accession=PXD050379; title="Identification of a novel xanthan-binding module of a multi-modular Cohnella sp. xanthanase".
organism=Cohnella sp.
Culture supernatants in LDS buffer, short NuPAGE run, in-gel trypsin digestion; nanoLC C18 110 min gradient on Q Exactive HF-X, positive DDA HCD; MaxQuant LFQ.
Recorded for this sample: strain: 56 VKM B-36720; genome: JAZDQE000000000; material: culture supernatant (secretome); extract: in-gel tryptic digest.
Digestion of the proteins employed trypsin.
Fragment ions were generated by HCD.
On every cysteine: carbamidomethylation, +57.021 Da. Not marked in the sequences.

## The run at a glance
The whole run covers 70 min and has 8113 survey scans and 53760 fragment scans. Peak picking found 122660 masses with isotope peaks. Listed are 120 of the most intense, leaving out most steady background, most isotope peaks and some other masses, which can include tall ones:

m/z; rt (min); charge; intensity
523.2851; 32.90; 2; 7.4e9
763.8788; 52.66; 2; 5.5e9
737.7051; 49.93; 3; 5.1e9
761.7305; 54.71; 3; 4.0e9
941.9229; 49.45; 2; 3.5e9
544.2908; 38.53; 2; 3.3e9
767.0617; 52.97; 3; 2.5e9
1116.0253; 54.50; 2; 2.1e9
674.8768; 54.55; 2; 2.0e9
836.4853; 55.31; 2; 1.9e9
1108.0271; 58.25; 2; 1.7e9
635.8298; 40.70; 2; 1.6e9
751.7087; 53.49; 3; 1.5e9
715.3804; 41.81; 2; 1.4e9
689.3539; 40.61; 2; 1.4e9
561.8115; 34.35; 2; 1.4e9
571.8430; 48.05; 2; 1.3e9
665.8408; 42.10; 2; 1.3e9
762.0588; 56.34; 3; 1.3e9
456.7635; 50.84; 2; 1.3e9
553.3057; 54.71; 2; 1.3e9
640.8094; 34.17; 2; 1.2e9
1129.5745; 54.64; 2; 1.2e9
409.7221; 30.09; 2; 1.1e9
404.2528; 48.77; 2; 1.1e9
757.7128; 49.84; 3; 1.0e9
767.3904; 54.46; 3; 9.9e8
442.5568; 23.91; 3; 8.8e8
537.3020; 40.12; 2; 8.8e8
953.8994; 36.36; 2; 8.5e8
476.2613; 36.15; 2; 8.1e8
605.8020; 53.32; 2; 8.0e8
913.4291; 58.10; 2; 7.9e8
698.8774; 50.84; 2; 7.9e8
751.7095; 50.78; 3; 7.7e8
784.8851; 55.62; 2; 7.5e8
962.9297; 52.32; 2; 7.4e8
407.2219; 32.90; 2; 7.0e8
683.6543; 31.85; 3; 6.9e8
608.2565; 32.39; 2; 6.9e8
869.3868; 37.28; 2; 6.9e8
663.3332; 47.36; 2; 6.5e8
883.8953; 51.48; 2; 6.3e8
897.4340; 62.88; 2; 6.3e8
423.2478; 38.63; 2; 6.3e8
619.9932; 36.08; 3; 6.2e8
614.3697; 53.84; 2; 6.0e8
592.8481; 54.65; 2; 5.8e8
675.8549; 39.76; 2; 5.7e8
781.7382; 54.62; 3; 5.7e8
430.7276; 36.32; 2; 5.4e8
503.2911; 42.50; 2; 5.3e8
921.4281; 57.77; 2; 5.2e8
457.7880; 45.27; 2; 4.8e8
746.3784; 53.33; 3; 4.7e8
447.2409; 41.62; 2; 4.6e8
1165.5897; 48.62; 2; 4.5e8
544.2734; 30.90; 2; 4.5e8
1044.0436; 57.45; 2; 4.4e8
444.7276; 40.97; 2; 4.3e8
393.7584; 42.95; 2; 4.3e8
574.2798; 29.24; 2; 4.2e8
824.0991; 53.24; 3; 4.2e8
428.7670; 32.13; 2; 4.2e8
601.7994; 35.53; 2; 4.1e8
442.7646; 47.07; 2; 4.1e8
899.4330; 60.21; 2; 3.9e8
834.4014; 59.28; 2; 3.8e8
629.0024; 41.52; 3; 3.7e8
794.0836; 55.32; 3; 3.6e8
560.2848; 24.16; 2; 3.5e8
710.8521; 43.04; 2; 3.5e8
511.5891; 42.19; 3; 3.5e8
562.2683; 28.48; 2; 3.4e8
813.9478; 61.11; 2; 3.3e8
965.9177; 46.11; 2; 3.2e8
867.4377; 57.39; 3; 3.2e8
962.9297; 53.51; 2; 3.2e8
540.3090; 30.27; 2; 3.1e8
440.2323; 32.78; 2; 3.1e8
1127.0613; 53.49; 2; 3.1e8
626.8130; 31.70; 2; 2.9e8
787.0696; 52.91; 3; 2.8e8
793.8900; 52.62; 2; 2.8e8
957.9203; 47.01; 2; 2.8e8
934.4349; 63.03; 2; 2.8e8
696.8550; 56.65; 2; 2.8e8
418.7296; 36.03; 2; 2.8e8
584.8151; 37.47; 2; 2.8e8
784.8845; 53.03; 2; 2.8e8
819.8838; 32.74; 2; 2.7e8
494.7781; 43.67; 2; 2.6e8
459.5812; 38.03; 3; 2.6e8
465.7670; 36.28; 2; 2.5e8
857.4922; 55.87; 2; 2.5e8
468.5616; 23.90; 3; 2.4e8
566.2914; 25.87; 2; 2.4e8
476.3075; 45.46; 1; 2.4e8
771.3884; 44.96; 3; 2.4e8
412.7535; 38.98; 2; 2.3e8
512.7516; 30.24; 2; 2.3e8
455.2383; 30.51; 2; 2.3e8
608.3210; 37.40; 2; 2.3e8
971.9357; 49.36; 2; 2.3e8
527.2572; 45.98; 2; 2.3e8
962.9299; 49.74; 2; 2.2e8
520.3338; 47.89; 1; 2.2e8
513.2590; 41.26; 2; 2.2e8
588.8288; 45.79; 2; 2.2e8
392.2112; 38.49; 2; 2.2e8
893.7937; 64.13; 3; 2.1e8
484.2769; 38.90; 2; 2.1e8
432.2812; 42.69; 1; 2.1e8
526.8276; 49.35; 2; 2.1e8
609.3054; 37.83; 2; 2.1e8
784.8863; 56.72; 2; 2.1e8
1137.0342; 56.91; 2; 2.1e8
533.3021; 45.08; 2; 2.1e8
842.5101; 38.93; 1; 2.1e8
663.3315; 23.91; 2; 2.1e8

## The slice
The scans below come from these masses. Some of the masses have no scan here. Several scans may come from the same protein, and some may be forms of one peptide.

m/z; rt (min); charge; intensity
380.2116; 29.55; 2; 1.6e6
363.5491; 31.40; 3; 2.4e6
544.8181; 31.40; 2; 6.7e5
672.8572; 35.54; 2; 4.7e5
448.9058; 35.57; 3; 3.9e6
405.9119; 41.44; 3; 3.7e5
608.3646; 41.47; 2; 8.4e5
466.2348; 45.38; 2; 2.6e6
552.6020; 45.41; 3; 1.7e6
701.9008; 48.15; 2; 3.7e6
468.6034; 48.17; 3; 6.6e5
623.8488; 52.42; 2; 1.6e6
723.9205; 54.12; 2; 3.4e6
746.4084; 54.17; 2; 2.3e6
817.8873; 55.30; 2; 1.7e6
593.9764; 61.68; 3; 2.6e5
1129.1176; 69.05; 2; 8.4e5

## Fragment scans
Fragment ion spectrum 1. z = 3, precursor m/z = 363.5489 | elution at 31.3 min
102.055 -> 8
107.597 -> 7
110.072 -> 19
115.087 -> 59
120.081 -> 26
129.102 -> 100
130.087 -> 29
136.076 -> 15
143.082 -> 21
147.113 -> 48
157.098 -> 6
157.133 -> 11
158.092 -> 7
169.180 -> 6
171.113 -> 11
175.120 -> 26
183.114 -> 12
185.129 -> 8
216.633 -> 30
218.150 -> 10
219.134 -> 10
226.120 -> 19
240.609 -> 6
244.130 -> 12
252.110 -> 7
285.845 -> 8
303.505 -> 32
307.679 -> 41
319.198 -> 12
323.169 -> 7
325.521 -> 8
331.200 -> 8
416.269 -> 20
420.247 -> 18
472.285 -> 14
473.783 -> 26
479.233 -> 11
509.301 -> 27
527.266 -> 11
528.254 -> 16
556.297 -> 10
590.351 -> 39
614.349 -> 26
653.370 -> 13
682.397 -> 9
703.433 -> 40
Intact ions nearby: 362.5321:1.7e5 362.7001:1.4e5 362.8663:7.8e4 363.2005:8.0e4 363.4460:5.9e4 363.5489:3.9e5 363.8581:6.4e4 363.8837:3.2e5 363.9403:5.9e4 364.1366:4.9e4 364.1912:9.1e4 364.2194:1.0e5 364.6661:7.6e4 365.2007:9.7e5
Labelled peaks: [(147.113, "y1"), (218.150, "y2"), (319.198, "y3"), (420.247, "y4"), (590.351, "y6"), (703.433, "y7"), (416.269, "y8++"), (473.783, "y9++"), (509.301, "y10++"), (143.082, "b2"), (129.102, "y1-H2O"), (130.087, "y1-NH3"), (115.087, "a2")]
Match: AADKLGLTTAK
P(correct): 0.99
Source protein: Phosphoglucosamine mutase (glmM, A0ABT6T9H8, Cohnella hashimotonis)

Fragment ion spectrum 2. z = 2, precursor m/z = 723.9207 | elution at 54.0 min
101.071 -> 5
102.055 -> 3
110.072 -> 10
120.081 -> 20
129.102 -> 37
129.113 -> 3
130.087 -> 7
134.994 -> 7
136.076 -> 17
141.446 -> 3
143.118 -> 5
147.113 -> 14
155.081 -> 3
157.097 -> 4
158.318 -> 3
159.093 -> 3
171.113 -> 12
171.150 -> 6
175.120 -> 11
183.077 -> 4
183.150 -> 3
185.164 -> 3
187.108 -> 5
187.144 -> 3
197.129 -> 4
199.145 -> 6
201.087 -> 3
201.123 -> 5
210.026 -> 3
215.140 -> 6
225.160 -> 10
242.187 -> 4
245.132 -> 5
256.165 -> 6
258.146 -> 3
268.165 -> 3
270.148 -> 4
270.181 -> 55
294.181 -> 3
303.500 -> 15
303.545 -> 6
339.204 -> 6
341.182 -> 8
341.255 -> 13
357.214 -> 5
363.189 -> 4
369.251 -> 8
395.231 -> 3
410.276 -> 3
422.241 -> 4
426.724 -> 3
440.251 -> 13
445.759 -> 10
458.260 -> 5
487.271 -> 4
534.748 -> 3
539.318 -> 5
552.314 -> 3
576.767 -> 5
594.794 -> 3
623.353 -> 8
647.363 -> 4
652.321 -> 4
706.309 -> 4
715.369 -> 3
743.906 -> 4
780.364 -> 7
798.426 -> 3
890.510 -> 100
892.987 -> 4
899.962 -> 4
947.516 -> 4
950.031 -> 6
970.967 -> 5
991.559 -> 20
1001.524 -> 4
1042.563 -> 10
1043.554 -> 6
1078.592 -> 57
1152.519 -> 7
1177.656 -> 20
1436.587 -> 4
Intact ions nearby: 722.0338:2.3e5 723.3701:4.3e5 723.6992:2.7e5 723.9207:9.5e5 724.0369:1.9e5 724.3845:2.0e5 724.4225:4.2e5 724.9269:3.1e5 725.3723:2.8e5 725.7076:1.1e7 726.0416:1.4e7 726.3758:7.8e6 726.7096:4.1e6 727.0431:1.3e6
Labelled peaks: [(175.120, "y1"), (552.314, "y4"), (623.353, "y5"), (890.510, "y8"), (445.759, "y8++"), (991.559, "y9"), (1078.592, "y10"), (1177.656, "y11"), (171.113, "b2"), (270.181, "b3"), (369.251, "b4"), (539.318, "b6-H2O"), (143.118, "a2"), (242.187, "a3"), (341.255, "a4"), (129.102, "internal GV-CO"), (157.097, "internal GV"), (171.150, "internal VV-CO"), (187.108, "internal VS"), (187.144, "internal LT-CO"), (197.129, "internal LT-H2O"), (199.145, "internal VV"), (215.140, "internal LT"), (256.165, "internal GVV"), (268.165, "internal PAV"), (270.148, "internal TPA"), (339.204, "internal PAVA"), (129.113, "immonium R"), (136.076, "immonium Y")]
Match: LGVVSTPAVAYLTR
P(correct): 0.99
Source protein: Phosphoglucosamine mutase (glmM, A0ABT6T9H8, Cohnella hashimotonis)

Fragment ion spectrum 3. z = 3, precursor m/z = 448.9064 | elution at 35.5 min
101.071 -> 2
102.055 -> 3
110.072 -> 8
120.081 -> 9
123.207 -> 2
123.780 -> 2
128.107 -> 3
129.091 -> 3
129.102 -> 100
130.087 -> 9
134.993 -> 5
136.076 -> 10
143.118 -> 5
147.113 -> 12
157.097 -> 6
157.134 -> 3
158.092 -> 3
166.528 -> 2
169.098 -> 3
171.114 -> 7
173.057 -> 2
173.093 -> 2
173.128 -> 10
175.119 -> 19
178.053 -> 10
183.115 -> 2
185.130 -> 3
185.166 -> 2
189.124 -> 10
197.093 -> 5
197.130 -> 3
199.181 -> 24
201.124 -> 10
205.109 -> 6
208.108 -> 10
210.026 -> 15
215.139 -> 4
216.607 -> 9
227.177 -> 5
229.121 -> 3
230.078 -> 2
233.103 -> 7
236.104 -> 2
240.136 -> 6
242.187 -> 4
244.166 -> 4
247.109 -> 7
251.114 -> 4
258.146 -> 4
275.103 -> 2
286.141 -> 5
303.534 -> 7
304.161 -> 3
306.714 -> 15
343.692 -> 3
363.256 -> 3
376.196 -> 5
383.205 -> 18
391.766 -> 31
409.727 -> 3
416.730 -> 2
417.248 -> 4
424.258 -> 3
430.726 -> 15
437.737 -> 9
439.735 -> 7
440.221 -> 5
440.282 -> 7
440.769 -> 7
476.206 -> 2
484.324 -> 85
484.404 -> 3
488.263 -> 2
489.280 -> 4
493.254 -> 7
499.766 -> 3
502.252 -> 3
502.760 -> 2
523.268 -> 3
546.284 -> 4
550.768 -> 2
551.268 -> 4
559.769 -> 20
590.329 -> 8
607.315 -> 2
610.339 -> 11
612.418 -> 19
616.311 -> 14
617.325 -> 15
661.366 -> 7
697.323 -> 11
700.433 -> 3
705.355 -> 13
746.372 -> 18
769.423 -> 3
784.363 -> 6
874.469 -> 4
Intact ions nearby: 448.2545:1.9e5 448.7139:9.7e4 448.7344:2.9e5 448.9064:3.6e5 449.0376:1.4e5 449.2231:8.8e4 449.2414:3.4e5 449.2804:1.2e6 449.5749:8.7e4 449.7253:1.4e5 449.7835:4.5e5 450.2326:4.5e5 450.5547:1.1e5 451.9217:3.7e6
Labelled peaks: [(175.119, "y1"), (304.161, "y2"), (417.248, "y3"), (546.284, "y4"), (617.325, "y5"), (746.372, "y6"), (874.469, "y7"), (437.737, "y7++"), (502.252, "y8++"), (559.769, "y9++"), (616.311, "y10++"), (227.177, "b2"), (158.092, "y1-NH3"), (493.254, "y8-H2O++"), (550.768, "y9-H2O++"), (607.315, "y10-H2O++"), (199.181, "a2"), (102.055, "immonium E")]
Match: LLDEKEAEIER
P(correct): 0.99
Source protein: Phosphoglucosamine mutase (glmM, A0ABT6T9H8, Cohnella hashimotonis)

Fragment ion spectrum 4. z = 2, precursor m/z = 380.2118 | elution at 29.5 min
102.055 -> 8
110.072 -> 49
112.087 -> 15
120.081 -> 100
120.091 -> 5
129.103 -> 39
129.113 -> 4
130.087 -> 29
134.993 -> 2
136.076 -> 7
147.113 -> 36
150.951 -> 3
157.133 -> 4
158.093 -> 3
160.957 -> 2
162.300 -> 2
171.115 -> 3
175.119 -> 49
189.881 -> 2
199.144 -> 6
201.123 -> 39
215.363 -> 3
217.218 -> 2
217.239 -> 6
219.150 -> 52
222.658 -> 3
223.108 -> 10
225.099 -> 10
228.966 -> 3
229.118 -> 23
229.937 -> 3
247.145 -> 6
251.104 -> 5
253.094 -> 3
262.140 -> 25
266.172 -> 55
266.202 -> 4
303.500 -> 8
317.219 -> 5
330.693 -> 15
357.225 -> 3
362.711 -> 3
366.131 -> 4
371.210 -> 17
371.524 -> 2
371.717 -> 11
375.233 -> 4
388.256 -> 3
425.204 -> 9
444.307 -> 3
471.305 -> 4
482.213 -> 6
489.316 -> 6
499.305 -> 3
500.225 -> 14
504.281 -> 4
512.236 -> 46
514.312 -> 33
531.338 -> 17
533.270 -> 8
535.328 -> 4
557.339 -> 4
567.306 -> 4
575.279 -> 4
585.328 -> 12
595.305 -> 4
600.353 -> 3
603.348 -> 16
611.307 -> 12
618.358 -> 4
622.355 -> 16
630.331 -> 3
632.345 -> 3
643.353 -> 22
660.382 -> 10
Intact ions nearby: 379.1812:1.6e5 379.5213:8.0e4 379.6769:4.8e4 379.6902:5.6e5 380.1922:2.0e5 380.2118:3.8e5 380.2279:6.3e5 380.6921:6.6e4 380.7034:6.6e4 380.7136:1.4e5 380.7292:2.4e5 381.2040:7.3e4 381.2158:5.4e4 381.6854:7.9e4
Labelled peaks: [(147.113, "y1"), (317.219, "y3"), (388.256, "y4"), (535.328, "y5"), (622.355, "y6"), (225.099, "b2"), (500.225, "b5"), (129.103, "y1-H2O"), (130.087, "y1-NH3"), (482.213, "b5-H2O"), (595.305, "b6-H2O"), (371.210, "p-H2O++"), (110.072, "immonium H"), (120.081, "immonium F")]
Match: HSFAGLK
P(correct): 0.99
Source protein: Phosphoglucosamine mutase (glmM, A0ABT6T9H8, Cohnella hashimotonis)

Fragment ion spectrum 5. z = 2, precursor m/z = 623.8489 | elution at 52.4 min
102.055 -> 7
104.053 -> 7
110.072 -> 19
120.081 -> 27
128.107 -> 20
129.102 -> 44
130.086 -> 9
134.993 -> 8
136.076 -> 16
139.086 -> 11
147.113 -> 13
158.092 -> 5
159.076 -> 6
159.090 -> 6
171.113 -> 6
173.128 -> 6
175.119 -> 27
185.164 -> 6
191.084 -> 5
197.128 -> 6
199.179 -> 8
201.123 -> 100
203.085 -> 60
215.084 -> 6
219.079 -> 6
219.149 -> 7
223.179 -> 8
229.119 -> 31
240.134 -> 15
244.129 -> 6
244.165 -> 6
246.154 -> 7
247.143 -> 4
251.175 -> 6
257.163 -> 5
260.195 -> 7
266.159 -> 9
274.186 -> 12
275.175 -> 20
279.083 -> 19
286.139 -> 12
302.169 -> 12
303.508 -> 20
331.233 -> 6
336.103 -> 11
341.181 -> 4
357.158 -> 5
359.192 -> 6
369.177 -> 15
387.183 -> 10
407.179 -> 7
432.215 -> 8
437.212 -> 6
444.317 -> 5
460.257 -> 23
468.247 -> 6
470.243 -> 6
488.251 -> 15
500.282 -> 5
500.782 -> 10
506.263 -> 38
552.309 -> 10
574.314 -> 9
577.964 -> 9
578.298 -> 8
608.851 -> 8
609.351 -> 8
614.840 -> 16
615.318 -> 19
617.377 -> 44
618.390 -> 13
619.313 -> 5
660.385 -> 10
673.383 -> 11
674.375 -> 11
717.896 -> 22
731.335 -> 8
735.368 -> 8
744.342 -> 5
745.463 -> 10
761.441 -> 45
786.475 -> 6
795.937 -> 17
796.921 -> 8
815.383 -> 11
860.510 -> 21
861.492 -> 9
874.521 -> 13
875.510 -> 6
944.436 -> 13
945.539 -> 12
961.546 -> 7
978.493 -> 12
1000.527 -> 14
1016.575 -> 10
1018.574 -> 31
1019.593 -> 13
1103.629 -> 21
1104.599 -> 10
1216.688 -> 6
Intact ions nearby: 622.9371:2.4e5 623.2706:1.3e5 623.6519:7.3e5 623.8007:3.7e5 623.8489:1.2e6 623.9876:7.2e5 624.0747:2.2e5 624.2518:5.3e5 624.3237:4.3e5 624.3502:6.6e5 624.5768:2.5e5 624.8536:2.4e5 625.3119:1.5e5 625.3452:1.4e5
Labelled peaks: [(147.113, "y1"), (260.195, "y2"), (331.233, "y3"), (444.317, "y4"), (660.385, "y6"), (761.441, "y7"), (860.510, "y8"), (961.546, "y9"), (1018.574, "y10"), (229.119, "b2"), (286.139, "b3"), (387.183, "b4"), (129.102, "y1-H2O"), (130.086, "y1-NH3"), (500.782, "y10-H2O++"), (369.177, "b4-H2O"), (468.247, "b5-H2O"), (201.123, "a2"), (359.192, "a4"), (614.840, "p-H2O++"), (302.169, "internal TVT")]
Match: DLGTVTTDLALK
P(correct): 0.99
Source protein: Phosphoglucosamine mutase (glmM, A0ABT6T9H8, Cohnella hashimotonis)

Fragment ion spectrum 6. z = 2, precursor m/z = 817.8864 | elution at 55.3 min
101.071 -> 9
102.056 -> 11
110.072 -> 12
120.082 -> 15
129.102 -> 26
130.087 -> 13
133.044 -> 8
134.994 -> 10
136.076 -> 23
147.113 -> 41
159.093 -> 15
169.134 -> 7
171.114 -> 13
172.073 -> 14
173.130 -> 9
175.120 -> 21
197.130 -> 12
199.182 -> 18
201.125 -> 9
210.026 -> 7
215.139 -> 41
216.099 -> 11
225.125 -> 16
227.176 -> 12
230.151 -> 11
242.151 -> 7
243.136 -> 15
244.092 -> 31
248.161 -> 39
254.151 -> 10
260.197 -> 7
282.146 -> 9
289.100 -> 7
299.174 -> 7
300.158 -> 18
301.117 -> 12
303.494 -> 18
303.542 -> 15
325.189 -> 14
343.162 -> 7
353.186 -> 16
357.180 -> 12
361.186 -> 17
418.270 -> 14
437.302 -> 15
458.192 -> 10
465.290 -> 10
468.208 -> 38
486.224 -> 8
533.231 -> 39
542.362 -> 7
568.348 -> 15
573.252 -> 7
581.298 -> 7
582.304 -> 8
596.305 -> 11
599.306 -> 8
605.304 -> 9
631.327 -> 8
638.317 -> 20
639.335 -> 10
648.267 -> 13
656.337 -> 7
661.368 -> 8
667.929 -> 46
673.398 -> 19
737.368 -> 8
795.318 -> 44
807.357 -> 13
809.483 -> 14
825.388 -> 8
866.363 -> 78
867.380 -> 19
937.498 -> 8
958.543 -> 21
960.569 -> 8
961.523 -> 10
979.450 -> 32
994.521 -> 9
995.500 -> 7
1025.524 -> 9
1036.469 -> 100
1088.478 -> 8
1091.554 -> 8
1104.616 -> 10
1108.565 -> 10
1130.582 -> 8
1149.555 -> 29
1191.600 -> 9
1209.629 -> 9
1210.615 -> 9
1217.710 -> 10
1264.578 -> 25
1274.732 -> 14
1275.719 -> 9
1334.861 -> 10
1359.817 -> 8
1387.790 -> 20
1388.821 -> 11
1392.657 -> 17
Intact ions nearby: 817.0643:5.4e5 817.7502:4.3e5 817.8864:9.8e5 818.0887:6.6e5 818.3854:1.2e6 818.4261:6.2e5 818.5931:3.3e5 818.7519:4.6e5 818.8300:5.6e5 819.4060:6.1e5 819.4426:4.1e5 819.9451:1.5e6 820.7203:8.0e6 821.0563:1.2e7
Labelled peaks: [(175.120, "y1"), (361.186, "y3"), (533.231, "y5"), (648.267, "y6"), (795.318, "y7"), (866.363, "y8"), (979.450, "y9"), (1036.469, "y10"), (1149.555, "y11"), (1264.578, "y12"), (1392.657, "y14"), (243.136, "b2"), (300.158, "b3"), (486.224, "b5"), (599.306, "b6"), (656.337, "b7"), (458.192, "y4-H2O"), (225.125, "b2-H2O"), (282.146, "b3-H2O"), (353.186, "b4-H2O"), (468.208, "b5-H2O"), (581.298, "b6-H2O"), (638.317, "b7-H2O"), (102.056, "a1"), (215.139, "a2"), (171.114, "internal LG"), (242.151, "internal LGA"), (244.092, "internal GAD"), (357.180, "internal LGAD"), (120.082, "immonium F")]
Match: ELGADLGLAFDGDADR
P(correct): 0.99
Source protein: Phosphoglucosamine mutase (glmM, A0ABT6T9H8, Cohnella hashimotonis)

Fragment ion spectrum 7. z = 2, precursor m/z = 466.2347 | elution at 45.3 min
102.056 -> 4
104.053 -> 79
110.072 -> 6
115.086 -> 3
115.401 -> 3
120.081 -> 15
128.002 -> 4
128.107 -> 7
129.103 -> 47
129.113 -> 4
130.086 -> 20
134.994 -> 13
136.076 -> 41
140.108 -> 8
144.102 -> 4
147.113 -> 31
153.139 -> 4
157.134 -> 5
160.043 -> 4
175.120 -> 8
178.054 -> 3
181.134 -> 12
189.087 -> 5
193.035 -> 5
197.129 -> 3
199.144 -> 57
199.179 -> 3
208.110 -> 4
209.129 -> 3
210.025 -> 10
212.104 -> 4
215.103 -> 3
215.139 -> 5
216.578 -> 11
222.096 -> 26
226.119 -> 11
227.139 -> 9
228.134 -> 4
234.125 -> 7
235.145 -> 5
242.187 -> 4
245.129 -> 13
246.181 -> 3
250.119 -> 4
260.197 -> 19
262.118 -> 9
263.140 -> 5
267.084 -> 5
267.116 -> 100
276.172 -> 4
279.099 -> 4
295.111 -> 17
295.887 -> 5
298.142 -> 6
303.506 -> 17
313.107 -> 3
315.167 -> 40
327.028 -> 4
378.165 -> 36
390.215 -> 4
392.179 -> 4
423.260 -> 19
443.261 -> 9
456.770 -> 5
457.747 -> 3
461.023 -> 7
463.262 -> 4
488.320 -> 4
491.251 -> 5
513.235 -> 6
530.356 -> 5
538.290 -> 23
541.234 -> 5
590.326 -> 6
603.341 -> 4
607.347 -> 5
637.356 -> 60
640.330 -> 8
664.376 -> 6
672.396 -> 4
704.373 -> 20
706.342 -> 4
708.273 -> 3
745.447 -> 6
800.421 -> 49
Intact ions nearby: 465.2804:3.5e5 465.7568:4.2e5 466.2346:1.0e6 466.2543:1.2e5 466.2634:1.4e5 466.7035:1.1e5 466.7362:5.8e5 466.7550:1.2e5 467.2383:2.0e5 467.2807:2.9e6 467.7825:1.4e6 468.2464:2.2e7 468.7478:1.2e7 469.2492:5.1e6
Labelled peaks: [(147.113, "y1"), (260.197, "y2"), (423.260, "y3"), (538.290, "y4"), (637.356, "y5"), (800.421, "y6"), (295.111, "b2"), (129.103, "y1-H2O"), (130.086, "y1-NH3"), (242.187, "y2-H2O"), (267.116, "a2"), (215.103, "internal VD"), (235.145, "internal YV-CO"), (263.140, "internal YV"), (279.099, "internal DY"), (378.165, "internal YVD"), (392.179, "internal DYL"), (491.251, "internal VDYL"), (541.234, "internal YVDY"), (104.053, "immonium M"), (136.076, "immonium Y")]
Match: MYVDYLK
P(correct): 0.99
Source protein: Phosphoglucosamine mutase (glmM, A0ABT6T9H8, Cohnella hashimotonis)

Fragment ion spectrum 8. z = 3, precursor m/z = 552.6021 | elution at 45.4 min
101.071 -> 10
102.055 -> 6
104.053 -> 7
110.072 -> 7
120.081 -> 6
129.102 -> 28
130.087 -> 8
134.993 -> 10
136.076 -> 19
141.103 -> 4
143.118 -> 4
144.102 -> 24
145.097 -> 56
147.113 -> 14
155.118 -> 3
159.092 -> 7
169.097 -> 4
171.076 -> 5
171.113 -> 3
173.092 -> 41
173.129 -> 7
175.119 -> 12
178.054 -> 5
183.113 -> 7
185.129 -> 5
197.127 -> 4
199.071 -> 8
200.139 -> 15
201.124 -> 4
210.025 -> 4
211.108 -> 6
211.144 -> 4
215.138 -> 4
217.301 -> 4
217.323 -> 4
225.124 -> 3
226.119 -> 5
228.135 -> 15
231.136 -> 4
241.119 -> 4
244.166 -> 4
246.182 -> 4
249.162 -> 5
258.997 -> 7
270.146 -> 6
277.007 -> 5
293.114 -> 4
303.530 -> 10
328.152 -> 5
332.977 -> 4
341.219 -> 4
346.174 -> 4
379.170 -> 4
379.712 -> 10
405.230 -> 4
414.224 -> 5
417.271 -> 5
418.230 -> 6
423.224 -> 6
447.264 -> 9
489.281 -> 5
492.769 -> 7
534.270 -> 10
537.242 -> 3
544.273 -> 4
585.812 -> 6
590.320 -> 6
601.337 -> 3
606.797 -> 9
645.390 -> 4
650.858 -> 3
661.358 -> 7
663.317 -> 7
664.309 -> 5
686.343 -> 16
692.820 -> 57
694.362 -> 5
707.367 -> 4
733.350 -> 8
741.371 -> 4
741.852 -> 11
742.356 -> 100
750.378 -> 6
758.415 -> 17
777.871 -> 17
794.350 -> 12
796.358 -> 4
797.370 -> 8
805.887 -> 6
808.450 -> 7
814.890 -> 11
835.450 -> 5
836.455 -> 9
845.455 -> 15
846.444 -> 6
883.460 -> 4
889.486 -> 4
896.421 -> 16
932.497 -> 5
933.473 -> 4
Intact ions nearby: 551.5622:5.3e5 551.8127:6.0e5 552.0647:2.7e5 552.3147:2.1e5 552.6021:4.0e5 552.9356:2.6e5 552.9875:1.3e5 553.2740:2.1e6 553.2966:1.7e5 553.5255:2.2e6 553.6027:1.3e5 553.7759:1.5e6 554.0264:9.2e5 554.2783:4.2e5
Labelled peaks: [(175.119, "y1"), (405.230, "y3"), (534.270, "y4"), (663.317, "y5"), (794.350, "y6"), (606.797, "y9++"), (664.309, "y10++"), (692.820, "y11++"), (742.356, "y12++"), (777.871, "y13++"), (173.092, "b2"), (733.350, "y12-H2O++"), (145.097, "a2"), (244.166, "a3"), (228.135, "internal AVG"), (102.055, "immonium E"), (104.053, "immonium M"), (136.076, "immonium Y")]
Match: TAVGDRYVMEEMVR
P(correct): 0.99
Source protein: Phosphoglucosamine mutase (glmM, A0ABT6T9H8, Cohnella hashimotonis)

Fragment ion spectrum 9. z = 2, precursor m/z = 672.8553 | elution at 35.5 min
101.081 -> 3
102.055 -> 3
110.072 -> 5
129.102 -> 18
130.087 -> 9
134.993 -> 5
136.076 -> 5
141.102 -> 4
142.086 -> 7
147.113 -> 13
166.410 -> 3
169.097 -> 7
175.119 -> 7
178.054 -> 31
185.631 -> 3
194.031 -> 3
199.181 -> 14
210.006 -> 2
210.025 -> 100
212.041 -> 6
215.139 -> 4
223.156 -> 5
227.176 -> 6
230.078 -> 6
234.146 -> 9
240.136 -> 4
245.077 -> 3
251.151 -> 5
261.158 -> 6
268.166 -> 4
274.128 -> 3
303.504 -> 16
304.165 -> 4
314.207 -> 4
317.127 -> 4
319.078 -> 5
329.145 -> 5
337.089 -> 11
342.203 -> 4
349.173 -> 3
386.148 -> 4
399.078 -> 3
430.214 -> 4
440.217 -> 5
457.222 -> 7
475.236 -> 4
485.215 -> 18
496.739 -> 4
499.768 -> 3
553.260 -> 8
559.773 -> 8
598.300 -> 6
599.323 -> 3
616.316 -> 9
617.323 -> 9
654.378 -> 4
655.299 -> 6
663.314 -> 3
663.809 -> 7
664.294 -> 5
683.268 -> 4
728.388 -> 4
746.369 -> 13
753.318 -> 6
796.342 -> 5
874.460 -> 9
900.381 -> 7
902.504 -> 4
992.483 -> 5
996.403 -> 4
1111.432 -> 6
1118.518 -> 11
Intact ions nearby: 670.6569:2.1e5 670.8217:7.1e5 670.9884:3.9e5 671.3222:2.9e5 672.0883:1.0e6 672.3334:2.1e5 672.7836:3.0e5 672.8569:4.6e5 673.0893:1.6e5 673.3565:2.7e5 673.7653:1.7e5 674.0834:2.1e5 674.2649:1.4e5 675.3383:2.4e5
The same neutral mass as scan 3, in a different charge state and at about the same time. Shared peaks include that scan's b2, y1, y2, y5, y6, y7, y9++ and y10++.
Labelled peaks: [(175.119, "y1"), (304.165, "y2"), (617.323, "y5"), (746.369, "y6"), (874.460, "y7"), (1118.518, "y9"), (559.773, "y9++"), (616.316, "y10++"), (227.176, "b2"), (342.203, "b3"), (728.388, "b6"), (599.323, "y5-H2O"), (199.181, "a2"), (314.207, "a3"), (102.055, "immonium E")]
Match: LLDEKEAEIER
P(correct): 0.99
Source protein: Phosphoglucosamine mutase (glmM, A0ABT6T9H8, Cohnella hashimotonis)

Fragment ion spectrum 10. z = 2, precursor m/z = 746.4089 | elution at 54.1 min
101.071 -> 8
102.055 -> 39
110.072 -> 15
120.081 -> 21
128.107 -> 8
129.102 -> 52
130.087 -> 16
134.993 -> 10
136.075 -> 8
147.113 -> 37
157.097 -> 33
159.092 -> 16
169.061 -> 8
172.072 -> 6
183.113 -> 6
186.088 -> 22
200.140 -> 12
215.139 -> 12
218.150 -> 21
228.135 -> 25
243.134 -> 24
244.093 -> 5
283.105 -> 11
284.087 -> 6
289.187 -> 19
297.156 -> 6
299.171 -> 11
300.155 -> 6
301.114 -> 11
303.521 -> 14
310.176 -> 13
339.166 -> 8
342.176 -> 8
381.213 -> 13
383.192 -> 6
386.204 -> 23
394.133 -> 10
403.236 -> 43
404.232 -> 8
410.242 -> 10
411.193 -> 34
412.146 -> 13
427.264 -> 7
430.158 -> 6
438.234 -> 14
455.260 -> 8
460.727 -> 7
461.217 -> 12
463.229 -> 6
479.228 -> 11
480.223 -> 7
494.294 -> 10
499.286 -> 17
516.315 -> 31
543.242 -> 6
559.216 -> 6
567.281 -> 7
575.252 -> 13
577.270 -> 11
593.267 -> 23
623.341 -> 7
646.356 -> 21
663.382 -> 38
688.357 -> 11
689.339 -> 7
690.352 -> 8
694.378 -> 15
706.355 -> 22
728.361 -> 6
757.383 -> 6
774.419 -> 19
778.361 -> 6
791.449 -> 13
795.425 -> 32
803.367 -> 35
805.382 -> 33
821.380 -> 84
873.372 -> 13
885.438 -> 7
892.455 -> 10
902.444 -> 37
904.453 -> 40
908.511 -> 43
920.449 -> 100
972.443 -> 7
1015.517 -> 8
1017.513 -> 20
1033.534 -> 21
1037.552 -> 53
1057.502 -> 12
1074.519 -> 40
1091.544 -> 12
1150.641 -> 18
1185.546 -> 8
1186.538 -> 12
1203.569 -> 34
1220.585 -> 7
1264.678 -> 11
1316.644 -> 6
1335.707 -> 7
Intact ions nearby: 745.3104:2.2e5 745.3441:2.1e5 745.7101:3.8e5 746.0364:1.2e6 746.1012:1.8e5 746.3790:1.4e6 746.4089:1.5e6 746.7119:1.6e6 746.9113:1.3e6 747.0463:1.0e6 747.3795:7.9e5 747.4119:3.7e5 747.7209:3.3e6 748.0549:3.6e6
Labelled peaks: [(147.113, "y1"), (310.176, "y2"), (381.213, "y3"), (494.294, "y4"), (623.341, "y5"), (694.378, "y6"), (795.425, "y7"), (908.511, "y8"), (1037.552, "y9"), (1150.641, "y10"), (1264.678, "y11"), (1335.707, "y12"), (157.097, "b2"), (228.135, "b3"), (342.176, "b4"), (455.260, "b5"), (130.087, "y1-NH3"), (438.234, "b5-NH3"), (567.281, "b6-NH3"), (129.102, "a2"), (200.140, "a3"), (427.264, "a5"), (299.171, "internal ANL"), (102.055, "immonium E"), (136.075, "immonium Y")]
Match: GVANLELTAELAYK
P(correct): 0.99
Source protein: Phosphoglucosamine mutase (glmM, A0ABT6T9H8, Cohnella hashimotonis)

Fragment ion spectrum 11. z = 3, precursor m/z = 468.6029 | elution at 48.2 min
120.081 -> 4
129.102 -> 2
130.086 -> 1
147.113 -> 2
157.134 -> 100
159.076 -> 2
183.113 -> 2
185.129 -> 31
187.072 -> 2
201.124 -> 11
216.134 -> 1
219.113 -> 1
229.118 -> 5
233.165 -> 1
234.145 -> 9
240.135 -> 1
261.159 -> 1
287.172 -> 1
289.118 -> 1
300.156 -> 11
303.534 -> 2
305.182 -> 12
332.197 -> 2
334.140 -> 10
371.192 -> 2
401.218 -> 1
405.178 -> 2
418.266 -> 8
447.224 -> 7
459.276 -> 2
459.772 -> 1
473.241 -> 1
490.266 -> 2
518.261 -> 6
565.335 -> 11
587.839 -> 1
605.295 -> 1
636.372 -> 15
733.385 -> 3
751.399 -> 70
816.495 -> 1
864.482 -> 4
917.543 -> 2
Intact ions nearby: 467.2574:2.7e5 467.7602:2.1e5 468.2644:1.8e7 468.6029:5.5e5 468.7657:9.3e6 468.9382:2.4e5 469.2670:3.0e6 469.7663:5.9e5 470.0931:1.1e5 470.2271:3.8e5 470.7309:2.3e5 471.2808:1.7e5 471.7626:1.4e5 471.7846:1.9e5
Labelled peaks: [(147.113, "y1"), (234.145, "y2"), (305.182, "y3"), (459.772, "y10++"), (229.118, "b2"), (129.102, "y1-H2O"), (130.086, "y1-NH3"), (216.134, "y2-H2O"), (287.172, "y3-H2O"), (201.124, "a2")]
Match: VEGTVKTAGGKAASK
P(correct): 0.75

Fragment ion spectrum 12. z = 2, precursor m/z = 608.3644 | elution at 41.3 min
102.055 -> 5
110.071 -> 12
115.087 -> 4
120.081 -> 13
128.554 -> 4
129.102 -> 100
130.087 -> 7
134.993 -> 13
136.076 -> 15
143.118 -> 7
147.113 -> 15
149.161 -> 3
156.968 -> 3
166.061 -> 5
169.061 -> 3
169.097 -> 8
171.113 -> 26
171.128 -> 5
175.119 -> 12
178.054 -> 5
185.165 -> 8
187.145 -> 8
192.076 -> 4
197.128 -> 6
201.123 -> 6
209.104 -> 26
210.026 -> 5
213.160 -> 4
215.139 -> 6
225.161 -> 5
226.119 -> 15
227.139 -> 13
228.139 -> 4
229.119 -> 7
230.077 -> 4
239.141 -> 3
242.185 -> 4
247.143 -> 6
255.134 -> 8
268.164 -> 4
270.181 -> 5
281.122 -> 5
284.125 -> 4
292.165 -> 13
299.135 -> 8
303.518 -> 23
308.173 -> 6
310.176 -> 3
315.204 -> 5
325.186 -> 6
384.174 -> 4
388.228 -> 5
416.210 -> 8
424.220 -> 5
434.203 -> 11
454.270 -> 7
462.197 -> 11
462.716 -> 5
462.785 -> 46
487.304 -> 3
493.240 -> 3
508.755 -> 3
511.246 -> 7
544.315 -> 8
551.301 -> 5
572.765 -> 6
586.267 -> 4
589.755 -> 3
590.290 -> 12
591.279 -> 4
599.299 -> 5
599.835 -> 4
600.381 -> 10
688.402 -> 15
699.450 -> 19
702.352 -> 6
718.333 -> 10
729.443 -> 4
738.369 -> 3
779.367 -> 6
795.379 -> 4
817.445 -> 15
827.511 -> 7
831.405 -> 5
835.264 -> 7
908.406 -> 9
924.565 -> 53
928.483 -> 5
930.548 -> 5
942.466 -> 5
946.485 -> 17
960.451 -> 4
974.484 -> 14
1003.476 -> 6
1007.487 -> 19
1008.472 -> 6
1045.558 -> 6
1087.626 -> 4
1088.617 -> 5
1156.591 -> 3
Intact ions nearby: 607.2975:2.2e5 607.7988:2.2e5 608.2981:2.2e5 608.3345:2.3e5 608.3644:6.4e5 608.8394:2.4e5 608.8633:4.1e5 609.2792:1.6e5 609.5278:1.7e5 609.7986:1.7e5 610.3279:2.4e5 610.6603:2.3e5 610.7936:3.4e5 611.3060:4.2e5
Labelled peaks: [(175.119, "y1"), (388.228, "y3"), (487.304, "y4"), (600.381, "y5"), (699.450, "y6"), (827.511, "y7"), (924.565, "y8"), (462.785, "y8++"), (1087.626, "y9"), (544.315, "y9++"), (292.165, "b2"), (729.443, "b6"), (454.270, "y8-NH3++"), (325.186, "internal PQV"), (136.076, "immonium Y")]
Match: KYPQVLVNVR
P(correct): 0.99
Source protein: Phosphoglucosamine mutase (glmM, A0ABT6T9H8, Cohnella hashimotonis)

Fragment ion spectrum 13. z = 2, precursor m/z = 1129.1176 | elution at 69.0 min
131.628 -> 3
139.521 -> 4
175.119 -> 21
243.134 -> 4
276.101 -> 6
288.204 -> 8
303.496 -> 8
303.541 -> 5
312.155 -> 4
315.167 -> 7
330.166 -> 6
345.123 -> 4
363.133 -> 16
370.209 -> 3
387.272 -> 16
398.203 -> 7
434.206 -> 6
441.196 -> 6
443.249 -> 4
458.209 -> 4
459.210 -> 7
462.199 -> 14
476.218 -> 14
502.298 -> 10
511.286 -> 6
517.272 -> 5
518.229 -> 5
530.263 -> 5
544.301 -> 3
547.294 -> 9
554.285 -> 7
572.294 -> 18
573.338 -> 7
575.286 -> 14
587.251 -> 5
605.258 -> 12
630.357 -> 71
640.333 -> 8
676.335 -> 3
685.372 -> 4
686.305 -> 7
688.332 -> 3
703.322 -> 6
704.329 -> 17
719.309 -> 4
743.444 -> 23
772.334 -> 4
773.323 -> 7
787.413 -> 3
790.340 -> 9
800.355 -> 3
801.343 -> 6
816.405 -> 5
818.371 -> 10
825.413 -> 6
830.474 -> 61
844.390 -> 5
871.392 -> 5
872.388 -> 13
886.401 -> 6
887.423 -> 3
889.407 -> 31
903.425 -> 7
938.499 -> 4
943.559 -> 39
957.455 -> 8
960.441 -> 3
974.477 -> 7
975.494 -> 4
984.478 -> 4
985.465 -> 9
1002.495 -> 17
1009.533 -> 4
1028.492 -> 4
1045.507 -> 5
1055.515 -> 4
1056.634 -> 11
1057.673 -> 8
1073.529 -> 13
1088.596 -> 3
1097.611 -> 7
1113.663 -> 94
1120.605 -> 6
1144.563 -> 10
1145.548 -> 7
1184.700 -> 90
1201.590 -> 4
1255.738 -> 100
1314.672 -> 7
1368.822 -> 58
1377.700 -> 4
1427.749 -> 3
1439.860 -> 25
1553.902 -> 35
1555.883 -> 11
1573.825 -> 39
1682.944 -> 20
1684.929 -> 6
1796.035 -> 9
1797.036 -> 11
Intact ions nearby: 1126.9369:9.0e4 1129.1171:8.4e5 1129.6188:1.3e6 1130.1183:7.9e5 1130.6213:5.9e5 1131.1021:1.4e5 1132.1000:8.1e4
Labelled peaks: [(175.119, "y1"), (288.204, "y2"), (387.272, "y3"), (502.298, "y4"), (573.338, "y5"), (630.357, "y6"), (743.444, "y7"), (830.474, "y8"), (943.559, "y9"), (1056.634, "y10"), (1113.663, "y11"), (1184.700, "y12"), (1255.738, "y13"), (1368.822, "y14"), (1439.860, "y15"), (1553.902, "y16"), (1682.944, "y17"), (1796.035, "y18"), (315.167, "b4"), (462.199, "b5"), (575.286, "b6"), (704.329, "b7"), (818.371, "b8"), (889.407, "b9"), (1002.495, "b10"), (1073.529, "b11"), (1144.563, "b12"), (1201.590, "b13"), (1314.672, "b14"), (1427.749, "b15"), (398.203, "b5-CH4SO"), (511.286, "b6-CH4SO"), (640.333, "b7-CH4SO"), (800.355, "b8-H2O"), (801.343, "b8-NH3"), (825.413, "b9-CH4SO"), (871.392, "b9-H2O"), (872.388, "b9-NH3"), (938.499, "b10-CH4SO"), (984.478, "b10-H2O"), (985.465, "b10-NH3"), (1009.533, "b11-CH4SO"), (1055.515, "b11-H2O"), (434.206, "a5"), (547.294, "a6"), (676.335, "a7"), (1120.605, "p-NH3++"), (243.134, "internal LE"), (276.101, "internal GAM[Oxidation]"), (363.133, "internal SGAM[Oxidation]"), (370.209, "internal NALA"), (1797.036, "y18 isotope")]
Match: VSGAM[Oxidation]LENALAAGLLSIGADVIR
P(correct): 0.99
Source protein: Phosphoglucosamine mutase (glmM, A0ABT6T9H8, Cohnella hashimotonis)

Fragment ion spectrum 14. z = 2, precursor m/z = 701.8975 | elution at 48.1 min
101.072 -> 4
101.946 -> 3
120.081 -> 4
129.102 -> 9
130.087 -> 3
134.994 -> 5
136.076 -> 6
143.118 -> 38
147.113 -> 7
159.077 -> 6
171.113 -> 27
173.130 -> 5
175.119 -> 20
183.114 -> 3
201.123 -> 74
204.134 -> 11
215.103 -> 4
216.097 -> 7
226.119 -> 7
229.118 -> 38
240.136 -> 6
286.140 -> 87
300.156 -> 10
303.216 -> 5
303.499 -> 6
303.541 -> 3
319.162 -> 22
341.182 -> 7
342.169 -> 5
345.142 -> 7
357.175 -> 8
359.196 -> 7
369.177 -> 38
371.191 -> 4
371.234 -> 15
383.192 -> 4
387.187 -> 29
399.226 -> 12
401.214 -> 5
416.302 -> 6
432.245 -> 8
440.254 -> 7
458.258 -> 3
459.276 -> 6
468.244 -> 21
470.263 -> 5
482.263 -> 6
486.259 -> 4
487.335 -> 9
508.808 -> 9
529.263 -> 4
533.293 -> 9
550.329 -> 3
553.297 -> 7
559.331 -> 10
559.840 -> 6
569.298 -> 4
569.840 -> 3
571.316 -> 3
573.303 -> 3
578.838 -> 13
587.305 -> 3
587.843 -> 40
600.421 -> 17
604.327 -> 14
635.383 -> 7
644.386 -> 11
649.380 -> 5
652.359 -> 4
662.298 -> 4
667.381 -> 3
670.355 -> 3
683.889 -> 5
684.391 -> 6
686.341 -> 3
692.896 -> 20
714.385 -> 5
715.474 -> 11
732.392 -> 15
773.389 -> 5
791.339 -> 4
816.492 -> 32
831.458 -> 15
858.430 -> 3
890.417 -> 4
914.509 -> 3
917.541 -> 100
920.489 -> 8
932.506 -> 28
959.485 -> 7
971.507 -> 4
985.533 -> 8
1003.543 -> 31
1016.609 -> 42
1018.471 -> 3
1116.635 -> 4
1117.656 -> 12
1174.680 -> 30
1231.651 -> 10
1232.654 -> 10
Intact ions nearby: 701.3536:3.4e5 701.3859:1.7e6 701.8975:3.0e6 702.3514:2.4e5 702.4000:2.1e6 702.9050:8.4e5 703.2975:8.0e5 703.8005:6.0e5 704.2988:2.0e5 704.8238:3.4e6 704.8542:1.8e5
Relative to scan 5, this peptide measures about 156.10 Da heavier. The peaks in common include that scan's b2, b3 and b4. Shifted by that mass: that scan's y1 to 303.216 (y2 here), y2 to 416.302 (y3 here), y3 to 487.335 (y4 here), y4 to 600.421 (y5 here), y6 to 816.492 (y7 here).
Labelled peaks: [(175.119, "y1"), (303.216, "y2"), (416.302, "y3"), (487.335, "y4"), (600.421, "y5"), (816.492, "y7"), (917.541, "y8"), (459.276, "y8++"), (1016.609, "y9"), (508.808, "y9++"), (1117.656, "y10"), (559.331, "y10++"), (1174.680, "y11"), (587.843, "y11++"), (644.386, "y12++"), (229.118, "b2"), (286.140, "b3"), (387.187, "b4"), (486.259, "b5"), (587.305, "b6"), (550.329, "y10-H2O++"), (578.838, "y11-H2O++"), (635.383, "y12-H2O++"), (369.177, "b4-H2O"), (468.244, "b5-H2O"), (569.298, "b6-H2O"), (201.123, "a2"), (359.196, "a4"), (458.258, "a5"), (692.896, "p-H2O++"), (143.118, "internal LG-CO"), (159.077, "internal GT"), (171.113, "internal LG"), (300.156, "internal DLA")]
Match: DLGTVTTDLALKR
P(correct): 0.99
Source protein: Phosphoglucosamine mutase (glmM, A0ABT6T9H8, Cohnella hashimotonis)

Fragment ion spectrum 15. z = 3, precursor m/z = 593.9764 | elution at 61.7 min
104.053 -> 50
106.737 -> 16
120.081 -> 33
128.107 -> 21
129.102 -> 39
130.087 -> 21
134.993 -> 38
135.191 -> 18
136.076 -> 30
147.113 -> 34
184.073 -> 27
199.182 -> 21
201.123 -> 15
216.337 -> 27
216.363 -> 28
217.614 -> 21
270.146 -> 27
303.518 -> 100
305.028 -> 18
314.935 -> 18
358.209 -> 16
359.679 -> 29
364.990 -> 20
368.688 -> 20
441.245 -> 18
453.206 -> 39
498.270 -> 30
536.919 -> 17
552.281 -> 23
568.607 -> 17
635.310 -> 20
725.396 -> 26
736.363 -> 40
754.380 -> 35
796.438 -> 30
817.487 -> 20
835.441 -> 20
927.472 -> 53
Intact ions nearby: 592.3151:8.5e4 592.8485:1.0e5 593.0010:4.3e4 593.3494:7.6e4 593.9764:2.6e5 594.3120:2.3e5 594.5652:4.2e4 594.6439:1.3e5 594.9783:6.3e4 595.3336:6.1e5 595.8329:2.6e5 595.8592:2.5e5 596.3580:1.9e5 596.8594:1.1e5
Labelled peaks: [(147.113, "y1"), (441.245, "y3"), (498.270, "y4"), (725.396, "y6"), (796.438, "y7"), (927.472, "y8"), (453.206, "b4"), (552.281, "b5"), (754.380, "b7"), (129.102, "y1-H2O"), (130.087, "y1-NH3"), (635.310, "b6-H2O"), (736.363, "b7-H2O"), (368.688, "b7-H2O++"), (835.441, "b8-H2O"), (201.123, "internal TV"), (104.053, "immonium M"), (120.081, "immonium F")]
Match: HDTVVTTVMANIGFFK
P(correct): 0.99
Source protein: Phosphoglucosamine mutase (glmM, A0ABT6T9H8, Cohnella hashimotonis)

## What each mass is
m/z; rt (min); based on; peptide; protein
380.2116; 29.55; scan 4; HSFAGLK; glmM
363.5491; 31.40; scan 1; AADKLGLTTAK; glmM
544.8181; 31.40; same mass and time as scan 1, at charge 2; AADKLGLTTAK; glmM
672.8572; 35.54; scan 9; LLDEKEAEIER; glmM
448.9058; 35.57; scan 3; LLDEKEAEIER; glmM
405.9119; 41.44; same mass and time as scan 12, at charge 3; KYPQVLVNVR; glmM
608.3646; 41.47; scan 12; KYPQVLVNVR; glmM
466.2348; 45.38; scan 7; MYVDYLK; glmM
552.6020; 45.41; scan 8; TAVGDRYVMEEMVR; glmM
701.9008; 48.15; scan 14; DLGTVTTDLALKR; glmM
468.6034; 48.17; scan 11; VEGTVKTAGGKAASK (uncertain); -
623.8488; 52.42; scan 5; DLGTVTTDLALK; glmM
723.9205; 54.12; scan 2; LGVVSTPAVAYLTR; glmM
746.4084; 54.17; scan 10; GVANLELTAELAYK; glmM
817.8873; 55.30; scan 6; ELGADLGLAFDGDADR; glmM
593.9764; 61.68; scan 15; HDTVVTTVMANIGFFK; glmM
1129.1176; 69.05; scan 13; VSGAM[Oxidation]LENALAAGLLSIGADVIR; glmM

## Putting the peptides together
- Scans 1, 2, 3, 4, 5, 6, 7, 8, 9, 10, 12, 13, 14 and 15: 13 peptides of Phosphoglucosamine mutase (glmM, A0ABT6T9H8, Cohnella hashimotonis). These scans cover residues 12-25, 51-87, 119-129, 145-164, 169-175, 230-245, 277-317 and 368-377 of its 446 residues.